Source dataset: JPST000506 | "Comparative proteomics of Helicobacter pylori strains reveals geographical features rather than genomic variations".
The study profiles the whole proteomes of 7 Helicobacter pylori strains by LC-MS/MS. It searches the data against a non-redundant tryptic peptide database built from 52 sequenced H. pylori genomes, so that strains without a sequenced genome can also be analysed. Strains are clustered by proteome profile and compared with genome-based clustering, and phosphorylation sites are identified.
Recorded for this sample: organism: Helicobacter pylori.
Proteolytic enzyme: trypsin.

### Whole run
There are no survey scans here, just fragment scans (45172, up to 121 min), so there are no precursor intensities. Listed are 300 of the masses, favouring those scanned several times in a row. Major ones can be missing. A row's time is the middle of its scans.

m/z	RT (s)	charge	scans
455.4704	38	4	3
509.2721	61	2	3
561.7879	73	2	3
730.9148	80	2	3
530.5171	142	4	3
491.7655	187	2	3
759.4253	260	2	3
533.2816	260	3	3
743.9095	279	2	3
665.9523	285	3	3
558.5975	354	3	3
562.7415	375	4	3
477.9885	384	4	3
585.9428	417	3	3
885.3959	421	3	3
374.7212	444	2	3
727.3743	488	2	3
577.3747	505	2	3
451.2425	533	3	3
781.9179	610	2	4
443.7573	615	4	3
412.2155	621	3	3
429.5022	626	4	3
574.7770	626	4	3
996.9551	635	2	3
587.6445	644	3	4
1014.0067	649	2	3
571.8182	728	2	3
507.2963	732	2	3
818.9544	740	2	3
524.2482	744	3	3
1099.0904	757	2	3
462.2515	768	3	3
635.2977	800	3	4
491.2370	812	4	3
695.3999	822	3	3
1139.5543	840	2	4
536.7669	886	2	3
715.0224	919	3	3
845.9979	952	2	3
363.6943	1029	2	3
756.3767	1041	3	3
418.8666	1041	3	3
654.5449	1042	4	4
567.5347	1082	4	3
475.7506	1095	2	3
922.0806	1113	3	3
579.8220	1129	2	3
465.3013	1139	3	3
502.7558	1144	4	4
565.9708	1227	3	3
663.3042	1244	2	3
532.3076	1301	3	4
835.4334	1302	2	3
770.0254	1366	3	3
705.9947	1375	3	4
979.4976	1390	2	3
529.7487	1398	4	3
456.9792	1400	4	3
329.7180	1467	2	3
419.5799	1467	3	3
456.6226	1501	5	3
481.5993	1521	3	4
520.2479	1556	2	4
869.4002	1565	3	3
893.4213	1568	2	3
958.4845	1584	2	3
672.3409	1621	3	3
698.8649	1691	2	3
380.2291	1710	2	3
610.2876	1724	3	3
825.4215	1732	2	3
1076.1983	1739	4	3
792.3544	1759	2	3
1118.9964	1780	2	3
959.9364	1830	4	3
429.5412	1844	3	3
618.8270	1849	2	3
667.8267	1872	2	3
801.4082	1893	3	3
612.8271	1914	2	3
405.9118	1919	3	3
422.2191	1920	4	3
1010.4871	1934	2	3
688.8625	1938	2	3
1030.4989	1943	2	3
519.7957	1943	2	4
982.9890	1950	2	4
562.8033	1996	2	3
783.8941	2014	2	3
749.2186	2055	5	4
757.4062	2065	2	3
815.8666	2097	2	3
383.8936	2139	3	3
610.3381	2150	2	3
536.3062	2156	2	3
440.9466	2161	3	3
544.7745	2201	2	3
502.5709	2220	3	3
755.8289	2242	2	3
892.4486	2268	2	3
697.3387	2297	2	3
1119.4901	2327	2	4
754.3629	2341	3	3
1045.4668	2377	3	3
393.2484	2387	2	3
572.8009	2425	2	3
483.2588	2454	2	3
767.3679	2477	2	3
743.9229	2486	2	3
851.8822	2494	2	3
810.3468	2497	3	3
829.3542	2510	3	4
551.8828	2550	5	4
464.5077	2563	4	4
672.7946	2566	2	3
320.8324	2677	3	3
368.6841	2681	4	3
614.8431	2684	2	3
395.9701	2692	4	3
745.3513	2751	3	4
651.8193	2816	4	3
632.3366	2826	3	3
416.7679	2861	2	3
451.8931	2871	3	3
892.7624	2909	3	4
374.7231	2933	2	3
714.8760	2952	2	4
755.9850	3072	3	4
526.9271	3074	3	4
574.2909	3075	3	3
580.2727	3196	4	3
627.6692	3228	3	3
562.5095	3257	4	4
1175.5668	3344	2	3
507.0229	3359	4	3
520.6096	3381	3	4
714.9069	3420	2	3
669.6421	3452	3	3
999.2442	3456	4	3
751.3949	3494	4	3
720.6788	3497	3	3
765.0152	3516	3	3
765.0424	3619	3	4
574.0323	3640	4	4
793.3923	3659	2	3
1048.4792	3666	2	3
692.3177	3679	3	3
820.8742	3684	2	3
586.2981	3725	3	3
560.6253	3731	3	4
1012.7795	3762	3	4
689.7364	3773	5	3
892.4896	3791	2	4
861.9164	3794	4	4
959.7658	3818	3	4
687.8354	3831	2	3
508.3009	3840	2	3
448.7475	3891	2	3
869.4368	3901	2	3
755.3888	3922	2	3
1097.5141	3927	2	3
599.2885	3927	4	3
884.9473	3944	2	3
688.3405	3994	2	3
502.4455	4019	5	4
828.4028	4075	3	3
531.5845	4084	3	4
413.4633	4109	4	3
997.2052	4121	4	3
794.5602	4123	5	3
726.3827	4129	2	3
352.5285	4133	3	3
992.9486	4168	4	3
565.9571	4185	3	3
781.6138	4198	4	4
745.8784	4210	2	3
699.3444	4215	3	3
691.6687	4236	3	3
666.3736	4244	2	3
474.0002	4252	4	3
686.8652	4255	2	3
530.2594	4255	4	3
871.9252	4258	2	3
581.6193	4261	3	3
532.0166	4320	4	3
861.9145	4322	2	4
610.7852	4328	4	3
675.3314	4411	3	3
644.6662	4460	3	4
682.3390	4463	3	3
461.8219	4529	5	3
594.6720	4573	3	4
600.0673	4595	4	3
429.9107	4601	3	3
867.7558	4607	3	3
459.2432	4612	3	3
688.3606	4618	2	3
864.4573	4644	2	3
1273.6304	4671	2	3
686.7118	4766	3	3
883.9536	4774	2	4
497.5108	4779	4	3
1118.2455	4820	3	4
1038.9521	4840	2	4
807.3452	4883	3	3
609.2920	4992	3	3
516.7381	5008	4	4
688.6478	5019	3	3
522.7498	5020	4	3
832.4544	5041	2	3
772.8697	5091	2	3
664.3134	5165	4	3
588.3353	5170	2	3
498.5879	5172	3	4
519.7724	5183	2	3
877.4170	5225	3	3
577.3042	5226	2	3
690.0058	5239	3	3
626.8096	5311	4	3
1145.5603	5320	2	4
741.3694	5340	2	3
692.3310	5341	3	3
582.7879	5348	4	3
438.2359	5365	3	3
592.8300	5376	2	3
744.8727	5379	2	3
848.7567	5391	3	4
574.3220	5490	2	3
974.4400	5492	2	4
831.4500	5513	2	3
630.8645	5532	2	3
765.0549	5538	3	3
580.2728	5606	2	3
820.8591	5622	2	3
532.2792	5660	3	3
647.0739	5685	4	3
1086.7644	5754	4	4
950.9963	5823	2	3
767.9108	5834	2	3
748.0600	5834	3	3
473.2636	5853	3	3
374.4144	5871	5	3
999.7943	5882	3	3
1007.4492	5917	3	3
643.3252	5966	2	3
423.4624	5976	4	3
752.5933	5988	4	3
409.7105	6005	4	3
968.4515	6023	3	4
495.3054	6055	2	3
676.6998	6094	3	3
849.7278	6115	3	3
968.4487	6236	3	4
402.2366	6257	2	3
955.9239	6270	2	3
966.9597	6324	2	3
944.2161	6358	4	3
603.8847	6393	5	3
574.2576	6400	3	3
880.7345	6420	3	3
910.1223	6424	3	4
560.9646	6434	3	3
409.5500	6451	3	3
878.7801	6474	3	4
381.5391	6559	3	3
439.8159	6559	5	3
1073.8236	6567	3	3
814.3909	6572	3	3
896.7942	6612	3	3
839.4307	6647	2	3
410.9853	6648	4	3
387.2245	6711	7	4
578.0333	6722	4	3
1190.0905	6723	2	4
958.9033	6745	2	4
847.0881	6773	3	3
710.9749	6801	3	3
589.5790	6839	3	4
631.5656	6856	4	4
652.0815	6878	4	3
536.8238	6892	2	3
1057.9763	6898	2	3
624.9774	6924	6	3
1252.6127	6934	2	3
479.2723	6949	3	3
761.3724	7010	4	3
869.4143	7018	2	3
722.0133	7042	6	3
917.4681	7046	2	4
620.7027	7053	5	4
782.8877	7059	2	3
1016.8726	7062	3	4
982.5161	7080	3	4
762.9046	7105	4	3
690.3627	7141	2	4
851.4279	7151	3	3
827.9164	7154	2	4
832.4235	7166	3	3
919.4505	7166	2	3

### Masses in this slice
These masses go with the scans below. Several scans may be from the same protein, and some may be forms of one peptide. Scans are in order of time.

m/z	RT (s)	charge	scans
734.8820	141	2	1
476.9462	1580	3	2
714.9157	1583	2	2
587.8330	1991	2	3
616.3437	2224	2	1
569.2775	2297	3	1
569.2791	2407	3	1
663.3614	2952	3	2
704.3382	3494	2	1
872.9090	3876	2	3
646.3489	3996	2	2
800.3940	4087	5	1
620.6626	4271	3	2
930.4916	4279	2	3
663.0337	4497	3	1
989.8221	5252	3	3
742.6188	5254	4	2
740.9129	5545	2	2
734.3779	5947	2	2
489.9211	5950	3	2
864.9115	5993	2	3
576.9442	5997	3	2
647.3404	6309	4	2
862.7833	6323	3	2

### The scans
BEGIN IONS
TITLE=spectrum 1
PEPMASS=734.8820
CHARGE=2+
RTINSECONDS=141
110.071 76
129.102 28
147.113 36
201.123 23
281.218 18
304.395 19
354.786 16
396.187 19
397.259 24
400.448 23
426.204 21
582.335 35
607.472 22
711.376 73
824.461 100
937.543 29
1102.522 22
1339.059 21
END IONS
Top candidate: LSGNC(cam)LIENAHIK, probability 99%
Protein: UDP-N-acetylglucosamine diphosphorylase/glucosamine-1-phosphate N-acetyltransferase (B0X69_03525, A0A4Y4X042)
Peaks accounted for:
147.113	y(1)
397.259	y(3)
582.335	y(5)
711.376	y(6)
824.461	y(7)
937.543	y(8)
201.123	b(2)
129.102	y(1)-H2O
110.071	imm H

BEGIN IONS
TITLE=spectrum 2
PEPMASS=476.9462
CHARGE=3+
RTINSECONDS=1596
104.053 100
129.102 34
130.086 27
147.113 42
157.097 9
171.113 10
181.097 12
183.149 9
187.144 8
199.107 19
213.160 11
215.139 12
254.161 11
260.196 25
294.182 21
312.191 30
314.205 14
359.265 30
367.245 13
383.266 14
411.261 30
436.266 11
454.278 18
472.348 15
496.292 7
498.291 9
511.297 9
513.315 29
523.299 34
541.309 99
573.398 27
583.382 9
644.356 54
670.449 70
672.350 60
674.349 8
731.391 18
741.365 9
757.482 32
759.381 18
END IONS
Top candidate: RPLSSMSPTIVLK, probability 99%
Protein: Glutathione hydrolase proenzyme (BCM300_01449, A0A238GXH4)
Peaks accounted for:
147.113	y(1)
260.196	y(2)
359.265	y(3)
472.348	y(4)
573.398	y(5)
670.449	y(6)
757.482	y(7)
254.161	b(2)
367.245	b(3)
454.278	b(4)
541.309	b(5)
672.350	b(6)
759.381	b(7)
129.102	y(1)-H2O
130.086	y(1)-NH3
436.266	b(4)-H2O
523.299	b(5)-H2O
741.365	b(7)-H2O
513.315	a(5)
644.356	a(6)
731.391	a(7)
171.113	PT-CO internal
181.097	PT-H2O internal
187.144	TI-CO internal
199.107	PT internal
213.160	IV internal
215.139	TI internal
294.182	PTI-H2O internal
312.191	PTI internal
314.205	TIV internal
411.261	PTIV internal
104.053	imm M

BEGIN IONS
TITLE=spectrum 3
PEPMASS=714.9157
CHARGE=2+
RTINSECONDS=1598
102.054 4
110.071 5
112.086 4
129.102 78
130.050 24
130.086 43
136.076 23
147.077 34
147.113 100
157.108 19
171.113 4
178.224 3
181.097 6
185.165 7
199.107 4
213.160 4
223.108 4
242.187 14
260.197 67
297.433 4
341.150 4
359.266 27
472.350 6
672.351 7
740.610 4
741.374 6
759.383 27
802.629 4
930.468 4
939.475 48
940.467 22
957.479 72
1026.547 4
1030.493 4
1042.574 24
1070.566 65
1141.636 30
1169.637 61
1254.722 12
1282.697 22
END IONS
The same neutral mass as scan 2, in a different charge state and at about the same time. The peaks in common include scan 2's b(6), b(7), y(1), y(2), y(3) and y(4).
Top candidate: RPLSSMSPTIVLK, probability 99%
Protein: Glutathione hydrolase proenzyme (BCM300_01449, A0A238GXH4)
Peaks accounted for:
147.113	y(1)
260.197	y(2)
359.266	y(3)
472.350	y(4)
672.351	b(6)
759.383	b(7)
957.479	b(9)
1070.566	b(10)
1169.637	b(11)
129.102	y(1)-H2O
130.086	y(1)-NH3
242.187	y(2)-H2O
1254.722	y(12)-H2O
741.374	b(7)-H2O
939.475	b(9)-H2O
1042.574	a(10)
1141.636	a(11)
171.113	PT-CO internal
181.097	PT-H2O internal
185.165	IV-CO internal
199.107	PT internal
213.160	IV internal
112.086	imm R-NH3

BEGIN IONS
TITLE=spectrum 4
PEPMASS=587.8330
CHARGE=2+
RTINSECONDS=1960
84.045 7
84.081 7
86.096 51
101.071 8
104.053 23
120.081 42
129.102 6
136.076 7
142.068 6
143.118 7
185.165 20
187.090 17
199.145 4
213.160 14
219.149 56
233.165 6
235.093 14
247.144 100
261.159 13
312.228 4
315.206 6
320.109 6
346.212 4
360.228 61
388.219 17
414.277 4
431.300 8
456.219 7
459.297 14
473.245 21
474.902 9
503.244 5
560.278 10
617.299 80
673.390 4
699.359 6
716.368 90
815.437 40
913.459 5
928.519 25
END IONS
Top candidate: VFLVVGSPGGSR, probability 99%
Protein: Glutathione hydrolase proenzyme (BCM300_01449, A0A238GXH4)
Peaks accounted for:
473.245	y(5)
560.278	y(6)
617.299	y(7)
716.368	y(8)
815.437	y(9)
928.519	y(10)
247.144	b(2)
360.228	b(3)
459.297	b(4)
456.219	y(5)-NH3
219.149	a(2)
431.300	a(4)
185.165	LV-CO internal
199.145	VV internal
213.160	LV internal
233.165	FL-CO internal
261.159	FL internal
312.228	LVV internal
86.096	imm L/I
120.081	imm F

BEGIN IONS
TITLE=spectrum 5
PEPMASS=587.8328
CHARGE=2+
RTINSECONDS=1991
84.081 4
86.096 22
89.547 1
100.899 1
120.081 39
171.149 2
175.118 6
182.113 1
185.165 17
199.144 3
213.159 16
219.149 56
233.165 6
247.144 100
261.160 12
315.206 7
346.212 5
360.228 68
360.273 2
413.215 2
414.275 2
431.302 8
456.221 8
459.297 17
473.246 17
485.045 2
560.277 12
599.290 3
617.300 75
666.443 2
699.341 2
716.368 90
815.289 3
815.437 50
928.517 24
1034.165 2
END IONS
The same precursor as scan 4. Shared peaks include that scan's b(3), b(4), y(5), y(6), y(7), y(8), y(9) and y(10).
Top candidate: VFLVVGSPGGSR, probability 99%
Protein: Glutathione hydrolase proenzyme (BCM300_01449, A0A238GXH4)
Peaks accounted for:
175.118	y(1)
473.246	y(5)
560.277	y(6)
617.300	y(7)
716.368	y(8)
815.437	y(9)
928.517	y(10)
247.144	b(2)
360.228	b(3)
459.297	b(4)
456.221	y(5)-NH3
599.290	y(7)-H2O
699.341	y(8)-NH3
219.149	a(2)
431.302	a(4)
171.149	VV-CO internal
185.165	LV-CO internal
199.144	VV internal
213.159	LV internal
233.165	FL-CO internal
261.160	FL internal
86.096	imm L/I
120.081	imm F

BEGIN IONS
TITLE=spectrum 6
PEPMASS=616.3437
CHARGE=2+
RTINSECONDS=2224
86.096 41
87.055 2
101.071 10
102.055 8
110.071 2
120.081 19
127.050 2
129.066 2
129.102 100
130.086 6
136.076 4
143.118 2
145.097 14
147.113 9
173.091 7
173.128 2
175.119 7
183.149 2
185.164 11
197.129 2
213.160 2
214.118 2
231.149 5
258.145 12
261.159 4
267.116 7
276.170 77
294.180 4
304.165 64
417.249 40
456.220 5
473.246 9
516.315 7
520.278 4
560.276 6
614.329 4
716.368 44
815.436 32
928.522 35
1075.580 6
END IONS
Compared with scan 4, this peptide measures about 57.02 Da heavier. Recurring here: scan 4's y(5), y(6), y(8), y(9) and y(10). Shifted by that mass: that scan's b(2) to 304.165, b(3) to 417.249, b(4) to 516.315.
Top candidate: (cam)-VFLVVGSPGGSR, probability 85%
Protein: Glutathione hydrolase proenzyme (BCM300_01449, A0A238GXH4)
Peaks accounted for:
175.119	y(1)
473.246	y(5)
560.276	y(6)
716.368	y(8)
815.436	y(9)
928.522	y(10)
1075.580	y(11)
304.165	b(2)
417.249	b(3)
516.315	b(4)
456.220	y(5)-NH3
129.102	a(1)
276.170	a(2)
185.164	LV-CO internal
213.160	LV internal
261.159	FL internal
86.096	imm L/I
120.081	imm F

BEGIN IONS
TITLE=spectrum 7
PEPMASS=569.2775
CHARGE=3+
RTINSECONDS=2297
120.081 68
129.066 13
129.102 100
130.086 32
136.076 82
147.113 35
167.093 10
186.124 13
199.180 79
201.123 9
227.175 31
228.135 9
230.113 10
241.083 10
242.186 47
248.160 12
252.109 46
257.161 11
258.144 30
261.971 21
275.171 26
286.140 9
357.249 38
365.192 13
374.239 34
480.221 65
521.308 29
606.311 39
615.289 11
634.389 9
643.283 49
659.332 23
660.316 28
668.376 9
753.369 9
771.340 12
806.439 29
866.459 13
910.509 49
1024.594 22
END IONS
Top candidate: (cam)-GHLDYQEGDLFVQK, probability 65%; else GH(cam)LDYQEGDLFVQK, probability 10%
These differ only in where the modification sits.
Protein: Glutathione hydrolase proenzyme (BCM300_01449, A0A238GXH4), if the peptide is right
Peaks accounted for (first sequence):
147.113	y(1)
275.171	y(2)
374.239	y(3)
521.308	y(4)
634.389	y(5)
806.439	y(7)
252.109	b(2)
365.192	b(3)
480.221	b(4)
643.283	b(5)
771.340	b(6)
129.102	y(1)-H2O
130.086	y(1)-NH3
257.161	y(2)-H2O
258.144	y(2)-NH3
615.289	a(5)
228.135	VQ internal
286.140	GDL internal
120.081	imm F
136.076	imm Y

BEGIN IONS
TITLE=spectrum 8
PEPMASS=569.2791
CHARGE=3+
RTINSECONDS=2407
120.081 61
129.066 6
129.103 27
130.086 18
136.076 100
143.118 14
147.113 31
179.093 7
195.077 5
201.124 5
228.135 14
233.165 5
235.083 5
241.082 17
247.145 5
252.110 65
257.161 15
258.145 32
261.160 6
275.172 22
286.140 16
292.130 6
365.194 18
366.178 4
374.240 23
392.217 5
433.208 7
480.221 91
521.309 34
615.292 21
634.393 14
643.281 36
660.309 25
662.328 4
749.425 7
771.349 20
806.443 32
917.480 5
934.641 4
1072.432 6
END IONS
Top candidate: (cam)-GHLDYQEGDLFVQK, probability 65%; else GH(cam)LDYQEGDLFVQK, probability 10%
These differ only in where the modification sits.
Protein: Glutathione hydrolase proenzyme (BCM300_01449, A0A238GXH4), if the peptide is right
Peaks accounted for (first sequence):
147.113	y(1)
275.172	y(2)
374.240	y(3)
521.309	y(4)
261.160	y(4)^2
634.393	y(5)
749.425	y(6)
806.443	y(7)
252.110	b(2)
365.194	b(3)
480.221	b(4)
643.281	b(5)
771.349	b(6)
1072.432	b(9)
129.103	y(1)-H2O
130.086	y(1)-NH3
257.161	y(2)-H2O
258.145	y(2)-NH3
917.480	y(8)-H2O
615.292	a(5)
228.135	VQ internal
247.145	FV internal
286.140	GDL internal
292.130	YQ internal
366.178	HLD internal
433.208	GDLF internal
120.081	imm F
136.076	imm Y

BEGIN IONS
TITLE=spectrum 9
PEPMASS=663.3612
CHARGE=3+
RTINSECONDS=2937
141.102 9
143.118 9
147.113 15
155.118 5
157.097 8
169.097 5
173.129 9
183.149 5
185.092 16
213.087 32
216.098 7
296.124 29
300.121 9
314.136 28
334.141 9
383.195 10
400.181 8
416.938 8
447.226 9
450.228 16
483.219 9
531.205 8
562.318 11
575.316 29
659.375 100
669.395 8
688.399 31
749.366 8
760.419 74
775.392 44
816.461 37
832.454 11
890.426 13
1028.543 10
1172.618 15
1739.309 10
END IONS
Top candidate: KIFDAIQPDTVTPSSQIK, probability 90%
Protein: Glutathione hydrolase proenzyme (BCM300_01449, A0A238GXH4)
Peaks accounted for:
147.113	y(1)
562.318	y(5)
659.375	y(6)
760.419	y(7)
1172.618	y(11)
575.316	b(5)
688.399	b(6)
816.461	b(7)
1028.543	b(9)
157.097	PS-CO internal
185.092	PS internal
213.087	PD internal
216.098	SQ internal
296.124	PDT-H2O internal
314.136	PDT internal
334.141	FDA internal
400.181	PSSQ internal
447.226	IFDA internal

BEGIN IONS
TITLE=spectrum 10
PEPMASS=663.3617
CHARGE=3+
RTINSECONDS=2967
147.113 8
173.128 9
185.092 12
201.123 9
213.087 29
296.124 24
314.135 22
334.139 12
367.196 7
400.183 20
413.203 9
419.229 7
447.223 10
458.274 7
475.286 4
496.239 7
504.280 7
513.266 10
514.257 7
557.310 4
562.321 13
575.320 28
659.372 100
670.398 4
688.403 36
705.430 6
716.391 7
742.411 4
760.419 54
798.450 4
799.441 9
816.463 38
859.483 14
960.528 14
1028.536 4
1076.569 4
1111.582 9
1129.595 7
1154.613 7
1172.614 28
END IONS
The same precursor as scan 9. The peaks in common include scan 9's b(6), b(7), b(9), y(1), y(5), y(6), y(7) and y(11).
Top candidate: KIFDAIQPDTVTPSSQIK, probability 99%
Protein: Glutathione hydrolase proenzyme (BCM300_01449, A0A238GXH4)
Peaks accounted for:
147.113	y(1)
475.286	y(4)
562.321	y(5)
659.372	y(6)
760.419	y(7)
859.483	y(8)
960.528	y(9)
1172.614	y(11)
504.280	b(4)
575.320	b(5)
688.403	b(6)
816.463	b(7)
1028.536	b(9)
1129.595	b(10)
742.411	y(7)-H2O
1154.613	y(11)-H2O
557.310	b(5)-H2O
670.398	b(6)-H2O
798.450	b(7)-H2O
799.441	b(7)-NH3
1111.582	b(10)-H2O
173.128	TV-CO internal
185.092	PS internal
201.123	TV internal
213.087	PD internal
296.124	PDT-H2O internal
314.135	PDT internal
334.139	FDA internal
400.183	PSSQ internal
413.203	PDTV internal
447.223	IFDA internal
513.266	PSSQI internal

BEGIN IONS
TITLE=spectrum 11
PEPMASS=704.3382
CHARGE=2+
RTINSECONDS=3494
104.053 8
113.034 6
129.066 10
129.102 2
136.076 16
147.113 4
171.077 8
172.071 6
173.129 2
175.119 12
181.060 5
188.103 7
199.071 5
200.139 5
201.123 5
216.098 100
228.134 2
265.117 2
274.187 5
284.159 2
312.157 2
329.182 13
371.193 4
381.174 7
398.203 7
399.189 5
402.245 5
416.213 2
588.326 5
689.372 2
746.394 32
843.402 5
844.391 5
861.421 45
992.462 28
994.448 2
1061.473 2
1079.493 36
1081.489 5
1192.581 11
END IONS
Top candidate: TNLSMN(deam)GTWQVR, probability 99%
Protein: Copper resistance determinant CrdA (crdA, A0ABD7CEE9)
Peaks accounted for:
175.119	y(1)
274.187	y(2)
402.245	y(3)
588.326	y(4)
689.372	y(5)
746.394	y(6)
861.421	y(7)
992.462	y(8)
1079.493	y(9)
1192.581	y(10)
216.098	b(2)
329.182	b(3)
416.213	b(4)
843.402	y(7)-H2O
844.391	y(7)-NH3
1061.473	y(9)-H2O
199.071	b(2)-NH3
312.157	b(3)-NH3
398.203	b(4)-H2O
399.189	b(4)-NH3
188.103	a(2)
173.129	LS-CO internal
200.139	NL-CO internal
201.123	LS internal
228.134	NL internal
104.053	imm M

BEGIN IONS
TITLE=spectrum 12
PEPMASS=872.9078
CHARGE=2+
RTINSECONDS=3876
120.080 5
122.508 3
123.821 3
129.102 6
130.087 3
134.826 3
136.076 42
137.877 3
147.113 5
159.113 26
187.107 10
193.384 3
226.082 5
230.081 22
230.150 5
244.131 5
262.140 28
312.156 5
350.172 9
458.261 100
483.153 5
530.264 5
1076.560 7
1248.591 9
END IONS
Top candidate: SVYM(ox)GDADFVSVPVDK, probability 90%
Protein: Glutathione hydrolase proenzyme (BCM300_01449, A0A238GXH4)
Peaks accounted for:
147.113	y(1)
262.140	y(2)
458.261	y(4)
1076.560	y(10)
187.107	b(2)
350.172	b(3)
129.102	y(1)-H2O
130.087	y(1)-NH3
244.131	y(2)-H2O
159.113	a(2)
312.156	PVD internal
483.153	YM(ox)GD internal
120.080	imm F
136.076	imm Y

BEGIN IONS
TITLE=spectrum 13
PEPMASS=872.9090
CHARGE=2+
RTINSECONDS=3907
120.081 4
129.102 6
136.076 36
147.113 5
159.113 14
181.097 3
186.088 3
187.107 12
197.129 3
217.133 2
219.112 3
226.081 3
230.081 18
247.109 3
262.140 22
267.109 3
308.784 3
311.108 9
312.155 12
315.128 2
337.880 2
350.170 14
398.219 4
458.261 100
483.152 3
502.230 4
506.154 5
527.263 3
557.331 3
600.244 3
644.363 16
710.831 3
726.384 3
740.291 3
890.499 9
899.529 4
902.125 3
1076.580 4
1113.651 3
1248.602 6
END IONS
The same precursor as scan 12. Shared peaks include that scan's b(2), b(3), y(1), y(2) and y(4).
Top candidate: SVYM(ox)GDADFVSVPVDK, probability 99%
Protein: Glutathione hydrolase proenzyme (BCM300_01449, A0A238GXH4)
Peaks accounted for:
147.113	y(1)
262.140	y(2)
458.261	y(4)
557.331	y(5)
644.363	y(6)
890.499	y(8)
1248.602	y(12)
187.107	b(2)
350.170	b(3)
740.291	b(7)
129.102	y(1)-H2O
159.113	a(2)
197.129	VP internal
311.108	YM(ox) internal
312.155	PVD internal
483.152	YM(ox)GD internal
120.081	imm F
136.076	imm Y

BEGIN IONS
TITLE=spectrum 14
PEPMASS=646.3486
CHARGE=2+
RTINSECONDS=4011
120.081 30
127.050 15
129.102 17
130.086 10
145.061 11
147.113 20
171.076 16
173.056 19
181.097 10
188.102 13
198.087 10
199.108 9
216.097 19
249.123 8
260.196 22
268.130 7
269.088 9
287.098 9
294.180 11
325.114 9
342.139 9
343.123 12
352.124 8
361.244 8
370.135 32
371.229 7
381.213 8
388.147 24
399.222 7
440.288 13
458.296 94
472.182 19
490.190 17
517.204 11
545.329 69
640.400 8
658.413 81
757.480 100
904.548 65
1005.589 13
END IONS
Top candidate: GDNTFVLSPTLK, probability 99%
Protein: Copper resistance determinant CrdA (crdA, A0ABD7CEE9)
Peaks accounted for:
147.113	y(1)
260.196	y(2)
361.244	y(3)
458.296	y(4)
545.329	y(5)
658.413	y(6)
757.480	y(7)
904.548	y(8)
1005.589	y(9)
173.056	b(2)
287.098	b(3)
388.147	b(4)
129.102	y(1)-H2O
130.086	y(1)-NH3
440.288	y(4)-H2O
640.400	y(6)-H2O
269.088	b(3)-H2O
370.135	b(4)-H2O
517.204	b(5)-H2O
145.061	a(2)
181.097	PT-H2O internal
188.102	NT-CO internal
198.087	NT-H2O internal
199.108	PT internal
216.097	NT internal
249.123	TF internal
399.222	LSPT internal
120.081	imm F

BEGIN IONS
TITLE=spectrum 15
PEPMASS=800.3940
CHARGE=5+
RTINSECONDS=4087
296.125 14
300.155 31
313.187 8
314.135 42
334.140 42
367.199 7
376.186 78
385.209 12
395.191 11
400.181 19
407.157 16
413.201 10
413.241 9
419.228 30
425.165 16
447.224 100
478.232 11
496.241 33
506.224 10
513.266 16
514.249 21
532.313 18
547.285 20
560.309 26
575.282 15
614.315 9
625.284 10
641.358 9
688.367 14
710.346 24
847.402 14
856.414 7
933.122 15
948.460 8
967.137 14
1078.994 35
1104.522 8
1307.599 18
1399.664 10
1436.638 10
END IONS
Top candidate: IFDAIQPDTVTPSSQIKPGMGQLHEGSNTTHYSVADR, probability 90%
Protein: Glutathione hydrolase proenzyme (BCM300_01449, A0A238GXH4)
Peaks accounted for:
547.285	y(5)
710.346	y(6)
847.402	y(7)
948.460	y(8)
1307.599	y(12)
1436.638	y(13)
1078.994	y(20)^2
933.122	y(26)^3
376.186	b(3)
447.224	b(4)
560.309	b(5)
688.367	b(6)
419.228	a(4)
532.313	a(5)
296.125	PDT-H2O internal
300.155	DAI internal
313.187	AIQ internal
314.135	PDT internal
334.140	FDA internal
385.209	VTPS internal
400.181	PSSQ internal
413.201	PDTV internal
513.266	PSSQI internal
514.249	PDTVT internal
641.358	PSSQIK internal

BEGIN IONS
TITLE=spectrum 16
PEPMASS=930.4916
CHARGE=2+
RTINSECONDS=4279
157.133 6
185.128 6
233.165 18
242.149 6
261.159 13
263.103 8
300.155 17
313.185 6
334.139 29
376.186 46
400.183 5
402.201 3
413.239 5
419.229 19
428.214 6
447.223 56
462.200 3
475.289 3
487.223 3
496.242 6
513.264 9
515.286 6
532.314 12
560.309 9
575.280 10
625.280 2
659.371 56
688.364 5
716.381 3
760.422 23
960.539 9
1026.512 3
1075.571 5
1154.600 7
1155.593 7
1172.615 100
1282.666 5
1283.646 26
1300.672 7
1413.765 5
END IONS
Against scan 9, the neutral mass is about 128.09 Da lighter. The peaks in common include scan 9's y(6), y(7) and y(11). Shifted by that mass: scan 9's b(5) to 447.223 (b(4) here), b(6) to 560.309 (b(5) here), b(7) to 688.364 (b(6) here).
Top candidate: IFDAIQPDTVTPSSQIK, probability 99%
Protein: Glutathione hydrolase proenzyme (BCM300_01449, A0A238GXH4)
Peaks accounted for:
475.289	y(4)
659.371	y(6)
760.422	y(7)
960.539	y(9)
1075.571	y(10)
1172.615	y(11)
1300.672	y(12)
1413.765	y(13)
261.159	b(2)
376.186	b(3)
447.223	b(4)
560.309	b(5)
688.364	b(6)
1154.600	y(11)-H2O
1155.593	y(11)-NH3
1282.666	y(12)-H2O
1283.646	y(12)-NH3
233.165	a(2)
419.229	a(4)
532.314	a(5)
157.133	AI-CO internal
185.128	AI internal
242.149	IQ internal
263.103	FD internal
300.155	DAI internal
313.185	AIQ internal
334.139	FDA internal
400.183	PSSQ internal
428.214	DAIQ internal
513.264	PSSQI internal

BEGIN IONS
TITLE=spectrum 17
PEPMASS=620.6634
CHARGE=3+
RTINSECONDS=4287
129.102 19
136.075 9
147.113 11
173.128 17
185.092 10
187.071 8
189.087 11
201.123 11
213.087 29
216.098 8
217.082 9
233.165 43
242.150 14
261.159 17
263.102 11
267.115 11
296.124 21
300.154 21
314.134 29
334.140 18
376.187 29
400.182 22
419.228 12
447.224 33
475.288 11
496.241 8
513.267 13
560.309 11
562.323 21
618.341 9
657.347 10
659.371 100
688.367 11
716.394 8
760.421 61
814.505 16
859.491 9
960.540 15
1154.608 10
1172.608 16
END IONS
Same neutral mass as scan 16, in a different charge state and at about the same time. Recurring here: scan 16's b(4), b(5), b(6), y(4), y(6), y(7), y(9) and y(11).
Top candidate: IFDAIQPDTVTPSSQIK, probability 99%
Protein: Glutathione hydrolase proenzyme (BCM300_01449, A0A238GXH4)
Peaks accounted for:
147.113	y(1)
475.288	y(4)
562.323	y(5)
659.371	y(6)
760.421	y(7)
859.491	y(8)
960.540	y(9)
1172.608	y(11)
261.159	b(2)
376.187	b(3)
447.224	b(4)
560.309	b(5)
688.367	b(6)
129.102	y(1)-H2O
1154.608	y(11)-H2O
233.165	a(2)
419.228	a(4)
173.128	TV-CO internal
185.092	PS internal
187.071	DA internal
189.087	DT-CO internal
201.123	TV internal
213.087	PD internal
216.098	SQ internal
217.082	DT internal
242.150	IQ internal
263.102	FD internal
296.124	PDT-H2O internal
300.154	DAI internal
314.134	PDT internal
334.140	FDA internal
400.182	PSSQ internal
513.267	PSSQI internal

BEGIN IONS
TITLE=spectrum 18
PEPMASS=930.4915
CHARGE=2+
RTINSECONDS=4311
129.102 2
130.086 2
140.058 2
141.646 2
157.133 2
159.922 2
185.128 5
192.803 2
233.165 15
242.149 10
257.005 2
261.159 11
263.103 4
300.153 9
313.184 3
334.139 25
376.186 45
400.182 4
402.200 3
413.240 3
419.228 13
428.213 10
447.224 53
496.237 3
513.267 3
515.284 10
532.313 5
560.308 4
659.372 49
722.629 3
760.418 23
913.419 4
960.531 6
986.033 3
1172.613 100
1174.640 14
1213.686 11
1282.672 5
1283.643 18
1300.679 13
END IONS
Same neutral mass as scan 17, in a different charge state and at about the same time. The peaks in common include that scan's b(2), b(3), b(4), b(5), y(6), y(7), y(9) and y(11).
Top candidate: IFDAIQPDTVTPSSQIK, probability 99%
Protein: Glutathione hydrolase proenzyme (BCM300_01449, A0A238GXH4)
Peaks accounted for:
659.372	y(6)
760.418	y(7)
960.531	y(9)
1172.613	y(11)
1300.679	y(12)
261.159	b(2)
376.186	b(3)
447.224	b(4)
560.308	b(5)
129.102	y(1)-H2O
130.086	y(1)-NH3
1282.672	y(12)-H2O
1283.643	y(12)-NH3
233.165	a(2)
419.228	a(4)
532.313	a(5)
157.133	AI-CO internal
185.128	AI internal
242.149	IQ internal
263.103	FD internal
300.153	DAI internal
334.139	FDA internal
400.182	PSSQ internal
428.213	DAIQ internal
513.267	PSSQI internal

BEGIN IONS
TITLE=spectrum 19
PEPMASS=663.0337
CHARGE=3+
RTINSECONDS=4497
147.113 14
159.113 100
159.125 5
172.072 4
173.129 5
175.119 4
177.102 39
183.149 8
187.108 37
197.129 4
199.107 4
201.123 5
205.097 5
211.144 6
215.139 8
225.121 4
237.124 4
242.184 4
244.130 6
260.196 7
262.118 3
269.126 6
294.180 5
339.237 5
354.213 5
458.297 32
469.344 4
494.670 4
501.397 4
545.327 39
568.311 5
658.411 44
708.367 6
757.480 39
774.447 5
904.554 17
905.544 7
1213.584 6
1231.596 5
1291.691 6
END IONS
Relative to scan 14, this peptide measures about 695.40 Da heavier. Recurring here: scan 14's y(1), y(2), y(4), y(5), y(6), y(7) and y(8).
Top candidate: SVGNPIKGDNTFVLSPTLK, probability 99%
Protein: Copper resistance determinant CrdA (crdA, A0ABD7CEE9)
Peaks accounted for:
147.113	y(1)
260.196	y(2)
458.297	y(4)
545.327	y(5)
658.411	y(6)
757.480	y(7)
904.554	y(8)
1291.691	y(12)
187.108	b(2)
244.130	b(3)
568.311	b(6)
242.184	y(2)-H2O
1213.584	b(12)-NH3
159.113	a(2)
172.072	GN internal
173.129	LS-CO internal
183.149	PI-CO internal
197.129	TL-H2O internal
199.107	PT internal
201.123	LS internal
211.144	PI internal
215.139	TL internal
269.126	GNP internal
339.237	PIK internal

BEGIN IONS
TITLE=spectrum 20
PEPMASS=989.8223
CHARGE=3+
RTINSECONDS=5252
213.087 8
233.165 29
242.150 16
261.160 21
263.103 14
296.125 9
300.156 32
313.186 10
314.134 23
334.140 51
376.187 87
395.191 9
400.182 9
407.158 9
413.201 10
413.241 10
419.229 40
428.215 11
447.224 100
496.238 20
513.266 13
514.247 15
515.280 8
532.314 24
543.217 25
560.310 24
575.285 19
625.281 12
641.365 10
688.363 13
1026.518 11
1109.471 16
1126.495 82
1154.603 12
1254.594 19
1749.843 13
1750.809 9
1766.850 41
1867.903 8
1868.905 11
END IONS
Relative to scan 15, this peptide measures about 1030.49 Da lighter. Recurring here: scan 15's b(3), b(4), b(5) and b(6).
Top candidate: IFDAIQPDTVTPSSQIKPGMGQLHEGSN, probability 90%
Protein: Glutathione hydrolase proenzyme (BCM300_01449, A0A238GXH4)
Peaks accounted for:
543.217	y(5)
1126.495	y(11)
1254.594	y(12)
1766.850	y(17)
1867.903	y(18)
261.160	b(2)
376.187	b(3)
447.224	b(4)
560.310	b(5)
688.363	b(6)
263.103	y(5)-H2O^2
1109.471	y(11)-NH3
233.165	a(2)
419.229	a(4)
532.314	a(5)
213.087	PD internal
242.150	IQ internal
296.125	PDT-H2O internal
300.156	DAI internal
313.186	AIQ internal
314.134	PDT internal
334.140	FDA internal
400.182	PSSQ internal
413.201	PDTV internal
428.215	DAIQ internal
513.266	PSSQI internal
641.365	PSSQIK internal
1868.905	y(18) isotope

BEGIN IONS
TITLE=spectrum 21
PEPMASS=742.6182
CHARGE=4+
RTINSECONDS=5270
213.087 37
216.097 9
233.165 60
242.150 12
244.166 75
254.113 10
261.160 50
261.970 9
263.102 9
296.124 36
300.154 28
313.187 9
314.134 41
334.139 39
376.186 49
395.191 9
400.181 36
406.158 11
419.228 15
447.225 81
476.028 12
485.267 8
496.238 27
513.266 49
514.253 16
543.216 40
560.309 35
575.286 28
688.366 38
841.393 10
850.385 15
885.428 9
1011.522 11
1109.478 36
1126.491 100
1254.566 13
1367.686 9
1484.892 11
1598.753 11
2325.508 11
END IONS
The same neutral mass as scan 20, in a different charge state and at about the same time. The peaks in common include scan 20's b(2), b(3), b(4), b(5), b(6), y(5) and y(11).
Top candidate: IFDAIQPDTVTPSSQIKPGMGQLHEGSN, probability 90%
Protein: Glutathione hydrolase proenzyme (BCM300_01449, A0A238GXH4)
Peaks accounted for:
406.158	y(4)
543.216	y(5)
841.393	y(8)
1126.491	y(11)
1367.686	y(13)
261.160	b(2)
376.186	b(3)
447.225	b(4)
560.309	b(5)
688.366	b(6)
263.102	y(5)-H2O^2
1109.478	y(11)-NH3
233.165	a(2)
419.228	a(4)
213.087	PD internal
216.097	SQ internal
242.150	IQ internal
296.124	PDT-H2O internal
300.154	DAI internal
313.187	AIQ internal
314.134	PDT internal
334.139	FDA internal
400.181	PSSQ internal
513.266	PSSQI internal
514.253	PDTVT internal

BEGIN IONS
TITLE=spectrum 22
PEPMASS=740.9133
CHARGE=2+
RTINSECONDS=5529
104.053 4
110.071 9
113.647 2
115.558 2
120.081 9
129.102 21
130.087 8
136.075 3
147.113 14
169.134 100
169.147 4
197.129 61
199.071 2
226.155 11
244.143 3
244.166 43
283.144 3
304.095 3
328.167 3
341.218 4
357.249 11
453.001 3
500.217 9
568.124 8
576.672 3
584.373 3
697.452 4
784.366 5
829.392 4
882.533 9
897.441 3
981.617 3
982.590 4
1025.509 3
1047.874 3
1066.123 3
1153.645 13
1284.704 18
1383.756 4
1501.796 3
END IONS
Top candidate: PVMGDVNAIQVLPK, probability 99%
Protein: Glutathione hydrolase proenzyme (BCM300_01449, A0A238GXH4)
Peaks accounted for:
147.113	y(1)
244.166	y(2)
357.249	y(3)
584.373	y(5)
697.452	y(6)
882.533	y(8)
981.617	y(9)
1153.645	y(11)
1284.704	y(12)
1383.756	y(13)
197.129	b(2)
328.167	b(3)
500.217	b(5)
784.366	b(8)
897.441	b(9)
1025.509	b(10)
129.102	y(1)-H2O
130.087	y(1)-NH3
226.155	y(2)-H2O
169.134	a(2)
304.095	MGD internal
341.218	IQV internal
104.053	imm M

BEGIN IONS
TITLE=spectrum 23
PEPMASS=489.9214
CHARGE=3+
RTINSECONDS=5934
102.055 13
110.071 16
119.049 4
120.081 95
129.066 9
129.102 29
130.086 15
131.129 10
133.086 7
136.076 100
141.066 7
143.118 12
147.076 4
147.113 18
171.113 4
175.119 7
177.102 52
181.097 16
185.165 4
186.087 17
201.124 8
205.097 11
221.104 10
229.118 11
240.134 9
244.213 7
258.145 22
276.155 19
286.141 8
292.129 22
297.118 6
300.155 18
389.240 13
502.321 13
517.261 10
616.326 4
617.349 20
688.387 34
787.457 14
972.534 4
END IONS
Top candidate: GFYQGQVADLIEK, probability 99%
Protein: Glutathione hydrolase proenzyme (BCM300_01449, A0A238GXH4)
Peaks accounted for:
147.113	y(1)
276.155	y(2)
389.240	y(3)
502.321	y(4)
617.349	y(5)
688.387	y(6)
787.457	y(7)
972.534	y(9)
205.097	b(2)
129.102	y(1)-H2O
130.086	y(1)-NH3
258.145	y(2)-H2O
177.102	a(2)
143.118	VA-CO internal
171.113	VA internal
186.087	QG internal
201.124	DL-CO internal
229.118	DL internal
286.141	VAD internal
292.129	YQ internal
300.155	ADL internal
102.055	imm E
120.081	imm F
136.076	imm Y

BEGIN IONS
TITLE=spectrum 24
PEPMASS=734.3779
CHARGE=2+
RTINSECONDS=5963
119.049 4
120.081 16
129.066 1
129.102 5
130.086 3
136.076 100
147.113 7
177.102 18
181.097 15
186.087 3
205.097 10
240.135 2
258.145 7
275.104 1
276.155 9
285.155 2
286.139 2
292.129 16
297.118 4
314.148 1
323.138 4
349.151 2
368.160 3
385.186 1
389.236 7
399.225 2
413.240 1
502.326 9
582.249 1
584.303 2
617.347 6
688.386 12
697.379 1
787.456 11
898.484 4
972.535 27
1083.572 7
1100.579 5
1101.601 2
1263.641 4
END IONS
The same neutral mass as scan 23, in a different charge state and at about the same time. The peaks in common include that scan's y(1), y(2), y(3), y(4), y(5), y(6), y(7) and y(9).
Top candidate: GFYQGQVADLIEK, probability 99%
Protein: Glutathione hydrolase proenzyme (BCM300_01449, A0A238GXH4)
Peaks accounted for:
147.113	y(1)
276.155	y(2)
389.236	y(3)
502.326	y(4)
617.347	y(5)
688.386	y(6)
787.456	y(7)
972.535	y(9)
205.097	b(2)
368.160	b(3)
129.102	y(1)-H2O
130.086	y(1)-NH3
258.145	y(2)-H2O
898.484	y(8)-NH3
1083.572	y(10)-NH3
177.102	a(2)
186.087	QG internal
285.155	GQV internal
286.139	VAD internal
292.129	YQ internal
314.148	QGQ internal
349.151	YQG internal
399.225	VADL internal
413.240	ADLI internal
120.081	imm F
136.076	imm Y

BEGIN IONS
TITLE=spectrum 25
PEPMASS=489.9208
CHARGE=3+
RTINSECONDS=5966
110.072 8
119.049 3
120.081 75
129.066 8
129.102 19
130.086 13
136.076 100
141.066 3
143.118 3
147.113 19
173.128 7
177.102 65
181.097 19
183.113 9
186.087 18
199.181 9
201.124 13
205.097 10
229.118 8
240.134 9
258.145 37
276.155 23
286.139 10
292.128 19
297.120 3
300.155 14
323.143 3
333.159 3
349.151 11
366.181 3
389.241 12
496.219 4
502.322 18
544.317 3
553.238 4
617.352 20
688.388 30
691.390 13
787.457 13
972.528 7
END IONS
Same neutral mass as scan 24, at another charge and at about the same time. The peaks in common include that scan's y(1), y(2), y(3), y(4), y(5), y(6), y(7) and y(9).
Top candidate: GFYQGQVADLIEK, probability 99%
Protein: Glutathione hydrolase proenzyme (BCM300_01449, A0A238GXH4)
Peaks accounted for:
147.113	y(1)
276.155	y(2)
389.241	y(3)
502.322	y(4)
617.352	y(5)
688.388	y(6)
787.457	y(7)
972.528	y(9)
205.097	b(2)
496.219	b(4)
553.238	b(5)
129.102	y(1)-H2O
130.086	y(1)-NH3
258.145	y(2)-H2O
177.102	a(2)
186.087	QG internal
201.124	DL-CO internal
229.118	DL internal
286.139	VAD internal
292.128	YQ internal
300.155	ADL internal
349.151	YQG internal
120.081	imm F
136.076	imm Y

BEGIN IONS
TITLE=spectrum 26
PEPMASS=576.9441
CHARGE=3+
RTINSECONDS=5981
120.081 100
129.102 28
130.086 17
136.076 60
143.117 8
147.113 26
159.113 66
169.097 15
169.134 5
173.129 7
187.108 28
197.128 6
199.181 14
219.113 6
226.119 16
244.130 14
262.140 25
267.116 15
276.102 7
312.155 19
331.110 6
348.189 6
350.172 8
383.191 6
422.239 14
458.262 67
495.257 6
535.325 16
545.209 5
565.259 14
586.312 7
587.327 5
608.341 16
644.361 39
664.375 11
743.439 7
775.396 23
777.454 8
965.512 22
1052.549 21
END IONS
Against scan 12, this peptide measures about 15.99 Da lighter. The peaks in common include scan 12's b(2), b(3), y(1), y(2) and y(4).
Top candidate: SVYMGDADFVSVPVDK, probability 90%
Protein: Glutathione hydrolase proenzyme (BCM300_01449, A0A238GXH4)
Peaks accounted for:
147.113	y(1)
262.140	y(2)
458.262	y(4)
644.361	y(6)
187.108	b(2)
350.172	b(3)
129.102	y(1)-H2O
130.086	y(1)-NH3
244.130	y(2)-H2O
169.097	b(2)-H2O
159.113	a(2)
169.134	VP-CO internal
197.128	VP internal
312.155	PVD internal
120.081	imm F
136.076	imm Y
Probable co-eluting peptide: VSGMLEIGAFK, 2+, precursor 576.31. Ions: y(4) 422.239, y(5) 535.325, y(7) 777.454, y(9) 965.512, y(10) 1052.549

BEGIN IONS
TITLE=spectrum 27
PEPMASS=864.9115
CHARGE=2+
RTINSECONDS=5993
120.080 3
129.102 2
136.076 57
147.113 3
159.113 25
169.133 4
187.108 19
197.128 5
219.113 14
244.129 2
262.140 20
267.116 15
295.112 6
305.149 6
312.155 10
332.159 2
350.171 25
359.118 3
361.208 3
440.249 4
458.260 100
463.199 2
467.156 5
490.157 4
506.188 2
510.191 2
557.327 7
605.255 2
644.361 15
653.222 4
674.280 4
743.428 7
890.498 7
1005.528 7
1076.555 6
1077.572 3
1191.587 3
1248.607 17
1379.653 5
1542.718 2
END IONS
The same neutral mass as scan 26, in a different charge state and at about the same time. Recurring here: scan 26's b(2), b(3), y(1), y(2), y(4) and y(6).
Top candidate: SVYMGDADFVSVPVDK, probability 99%
Protein: Glutathione hydrolase proenzyme (BCM300_01449, A0A238GXH4)
Peaks accounted for:
147.113	y(1)
262.140	y(2)
361.208	y(3)
458.260	y(4)
557.327	y(5)
644.361	y(6)
743.428	y(7)
890.498	y(8)
1005.528	y(9)
1076.555	y(10)
1191.587	y(11)
1248.607	y(12)
1379.653	y(13)
1542.718	y(14)
187.108	b(2)
350.171	b(3)
129.102	y(1)-H2O
244.129	y(2)-H2O
440.249	y(4)-H2O
332.159	b(3)-H2O
463.199	b(4)-H2O
159.113	a(2)
169.133	VP-CO internal
197.128	VP internal
267.116	YM-CO internal
295.112	YM internal
312.155	PVD internal
359.118	GDAD internal
467.156	YMGD internal
120.080	imm F
136.076	imm Y

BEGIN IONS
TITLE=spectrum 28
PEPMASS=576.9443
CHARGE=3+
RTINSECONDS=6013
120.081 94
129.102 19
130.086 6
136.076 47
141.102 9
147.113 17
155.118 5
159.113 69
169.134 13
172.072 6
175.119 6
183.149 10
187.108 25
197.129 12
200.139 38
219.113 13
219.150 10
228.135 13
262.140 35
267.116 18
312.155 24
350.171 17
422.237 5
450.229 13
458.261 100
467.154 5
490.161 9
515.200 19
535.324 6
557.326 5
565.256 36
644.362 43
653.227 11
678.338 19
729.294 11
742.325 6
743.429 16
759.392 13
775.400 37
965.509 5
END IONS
The same precursor as scan 26. Shared peaks include that scan's b(2), b(3), y(1), y(2), y(4) and y(6).
Top candidate: SVYMGDADFVSVPVDK, probability 99%
Protein: Glutathione hydrolase proenzyme (BCM300_01449, A0A238GXH4)
Peaks accounted for:
147.113	y(1)
262.140	y(2)
458.261	y(4)
557.326	y(5)
644.362	y(6)
743.429	y(7)
187.108	b(2)
350.171	b(3)
129.102	y(1)-H2O
130.086	y(1)-NH3
159.113	a(2)
169.134	VP-CO internal
197.129	VP internal
312.155	PVD internal
120.081	imm F
136.076	imm Y

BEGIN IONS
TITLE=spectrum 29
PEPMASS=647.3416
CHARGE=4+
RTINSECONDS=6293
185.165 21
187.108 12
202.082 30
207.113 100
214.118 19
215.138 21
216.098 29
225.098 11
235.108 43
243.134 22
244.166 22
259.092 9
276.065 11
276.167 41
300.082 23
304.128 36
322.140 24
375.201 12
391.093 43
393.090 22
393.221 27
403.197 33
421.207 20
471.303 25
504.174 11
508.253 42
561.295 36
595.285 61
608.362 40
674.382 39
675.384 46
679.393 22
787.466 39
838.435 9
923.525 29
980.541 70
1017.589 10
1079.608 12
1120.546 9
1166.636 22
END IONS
Top candidate: AYSVIEESQIVNSSVGPFAHARPK, probability 99%
Protein: UDP-N-acetylglucosamine diphosphorylase/glucosamine-1-phosphate N-acetyltransferase (B0X69_03525, A0A4Y4X042)
Peaks accounted for:
244.166	y(2)
471.303	y(4)
608.362	y(5)
679.393	y(6)
923.525	y(8)
980.541	y(9)
1079.608	y(10)
1166.636	y(11)
235.108	b(2)
322.140	b(3)
421.207	b(4)
1120.546	b(10)
304.128	b(3)-H2O
403.197	b(4)-H2O
207.113	a(2)
187.108	SV internal
202.082	NS internal
214.118	VN internal
215.138	IE-CO internal
216.098	SQ internal
243.134	IE internal
259.092	EE internal

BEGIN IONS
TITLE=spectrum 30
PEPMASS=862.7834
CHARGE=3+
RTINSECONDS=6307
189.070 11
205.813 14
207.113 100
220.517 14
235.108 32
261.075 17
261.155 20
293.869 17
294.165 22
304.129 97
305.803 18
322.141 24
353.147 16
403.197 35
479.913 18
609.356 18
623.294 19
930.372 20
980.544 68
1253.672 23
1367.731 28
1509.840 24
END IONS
Same neutral mass as scan 29, in a different charge state and at about the same time. The peaks in common include that scan's b(2), b(3) and y(9).
Top candidate: AYSVIEESQIVNSSVGPFAHARPK, probability 60%
Protein: UDP-N-acetylglucosamine diphosphorylase/glucosamine-1-phosphate N-acetyltransferase (B0X69_03525, A0A4Y4X042), if the peptide is right
Peaks accounted for:
980.544	y(9)
1253.672	y(12)
1367.731	y(13)
235.108	b(2)
322.141	b(3)
304.129	b(3)-H2O
403.197	b(4)-H2O
207.113	a(2)

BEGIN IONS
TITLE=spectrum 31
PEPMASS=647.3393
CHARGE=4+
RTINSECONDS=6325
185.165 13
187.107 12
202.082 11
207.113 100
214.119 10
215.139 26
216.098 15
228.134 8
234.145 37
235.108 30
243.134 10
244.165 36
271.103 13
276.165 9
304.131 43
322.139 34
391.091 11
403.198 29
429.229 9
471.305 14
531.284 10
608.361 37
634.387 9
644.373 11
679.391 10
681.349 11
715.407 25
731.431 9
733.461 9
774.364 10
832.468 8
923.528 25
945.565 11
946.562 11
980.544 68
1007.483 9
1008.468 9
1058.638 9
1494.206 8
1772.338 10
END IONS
The same precursor as scan 29. Shared peaks include that scan's b(2), b(3), y(2), y(4), y(5), y(6), y(8) and y(9).
Top candidate: AYSVIEESQIVNSSVGPFAHARPK, probability 90%
Protein: UDP-N-acetylglucosamine diphosphorylase/glucosamine-1-phosphate N-acetyltransferase (B0X69_03525, A0A4Y4X042)
Peaks accounted for:
244.165	y(2)
471.305	y(4)
608.361	y(5)
679.391	y(6)
276.165	y(7)^3
923.528	y(8)
980.544	y(9)
235.108	b(2)
322.139	b(3)
304.131	b(3)-H2O
403.198	b(4)-H2O
774.364	b(7)-H2O
207.113	a(2)
187.107	SV internal
202.082	NS internal
214.119	VN internal
215.139	IE-CO internal
216.098	SQ internal
243.134	IE internal

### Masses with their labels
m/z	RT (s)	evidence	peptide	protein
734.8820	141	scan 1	LSGNC(cam)LIENAHIK	UDP-N-acetylglucosamine diphosphorylase/glucosamine-1-phosphate N-acetyltransferase (A0A4Y4X042)
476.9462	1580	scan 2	RPLSSMSPTIVLK	Glutathione hydrolase proenzyme (A0A238GXH4)
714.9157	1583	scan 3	RPLSSMSPTIVLK	Glutathione hydrolase proenzyme (A0A238GXH4)
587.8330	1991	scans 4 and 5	VFLVVGSPGGSR	Glutathione hydrolase proenzyme (A0A238GXH4)
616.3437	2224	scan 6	(cam)-VFLVVGSPGGSR	Glutathione hydrolase proenzyme (A0A238GXH4)
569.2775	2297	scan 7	(cam)-GHLDYQEGDLFVQK (uncertain)	Glutathione hydrolase proenzyme (A0A238GXH4), if the peptide is right
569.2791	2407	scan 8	(cam)-GHLDYQEGDLFVQK (uncertain)	Glutathione hydrolase proenzyme (A0A238GXH4), if the peptide is right
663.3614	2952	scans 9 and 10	KIFDAIQPDTVTPSSQIK	Glutathione hydrolase proenzyme (A0A238GXH4)
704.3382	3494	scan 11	TNLSMN(deam)GTWQVR	crdA
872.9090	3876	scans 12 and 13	SVYM(ox)GDADFVSVPVDK	Glutathione hydrolase proenzyme (A0A238GXH4)
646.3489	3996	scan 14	GDNTFVLSPTLK	crdA
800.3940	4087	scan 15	IFDAIQPDTVTPSSQIKPGMGQLHEGSNTTHYSVADR	Glutathione hydrolase proenzyme (A0A238GXH4)
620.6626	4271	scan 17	IFDAIQPDTVTPSSQIK	Glutathione hydrolase proenzyme (A0A238GXH4)
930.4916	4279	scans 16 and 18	IFDAIQPDTVTPSSQIK	Glutathione hydrolase proenzyme (A0A238GXH4)
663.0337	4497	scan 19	SVGNPIKGDNTFVLSPTLK	crdA
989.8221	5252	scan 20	IFDAIQPDTVTPSSQIKPGMGQLHEGSN	Glutathione hydrolase proenzyme (A0A238GXH4)
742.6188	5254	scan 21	IFDAIQPDTVTPSSQIKPGMGQLHEGSN	Glutathione hydrolase proenzyme (A0A238GXH4)
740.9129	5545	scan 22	PVMGDVNAIQVLPK	Glutathione hydrolase proenzyme (A0A238GXH4)
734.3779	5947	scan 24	GFYQGQVADLIEK	Glutathione hydrolase proenzyme (A0A238GXH4)
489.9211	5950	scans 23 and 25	GFYQGQVADLIEK	Glutathione hydrolase proenzyme (A0A238GXH4)
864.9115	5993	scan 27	SVYMGDADFVSVPVDK	Glutathione hydrolase proenzyme (A0A238GXH4)
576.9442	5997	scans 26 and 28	SVYMGDADFVSVPVDK	Glutathione hydrolase proenzyme (A0A238GXH4)
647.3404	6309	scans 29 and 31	AYSVIEESQIVNSSVGPFAHARPK	UDP-N-acetylglucosamine diphosphorylase/glucosamine-1-phosphate N-acetyltransferase (A0A4Y4X042)
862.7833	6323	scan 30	AYSVIEESQIVNSSVGPFAHARPK (uncertain)	UDP-N-acetylglucosamine diphosphorylase/glucosamine-1-phosphate N-acetyltransferase (A0A4Y4X042), if the peptide is right

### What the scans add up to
- Scans 1, 29 and 31: 2 peptides of UDP-N-acetylglucosamine diphosphorylase/glucosamine-1-phosphate N-acetyltransferase (B0X69_03525, A0A4Y4X042). These scans cover residues 189-225 of its 345 residues. Scan 30 may belong here too.
- Scans 2, 3, 4, 5, 6, 9, 10, 12, 13, 15, 16, 17, 18, 20, 21, 22, 23, 24, 25, 26, 27 and 28: 9 peptides of Glutathione hydrolase proenzyme (BCM300_01449, A0A238GXH4). These scans cover residues 230-242, 327-342, 351-388, 448-460, 464-475 and 538-551 of its 567 residues. Scans 7 and 8 may belong here too.
- Scans 11, 14 and 19: 3 peptides of Copper resistance determinant CrdA (crdA, A0ABD7CEE9). These scans cover residues 36-54 and 95-106 of its 125 residues.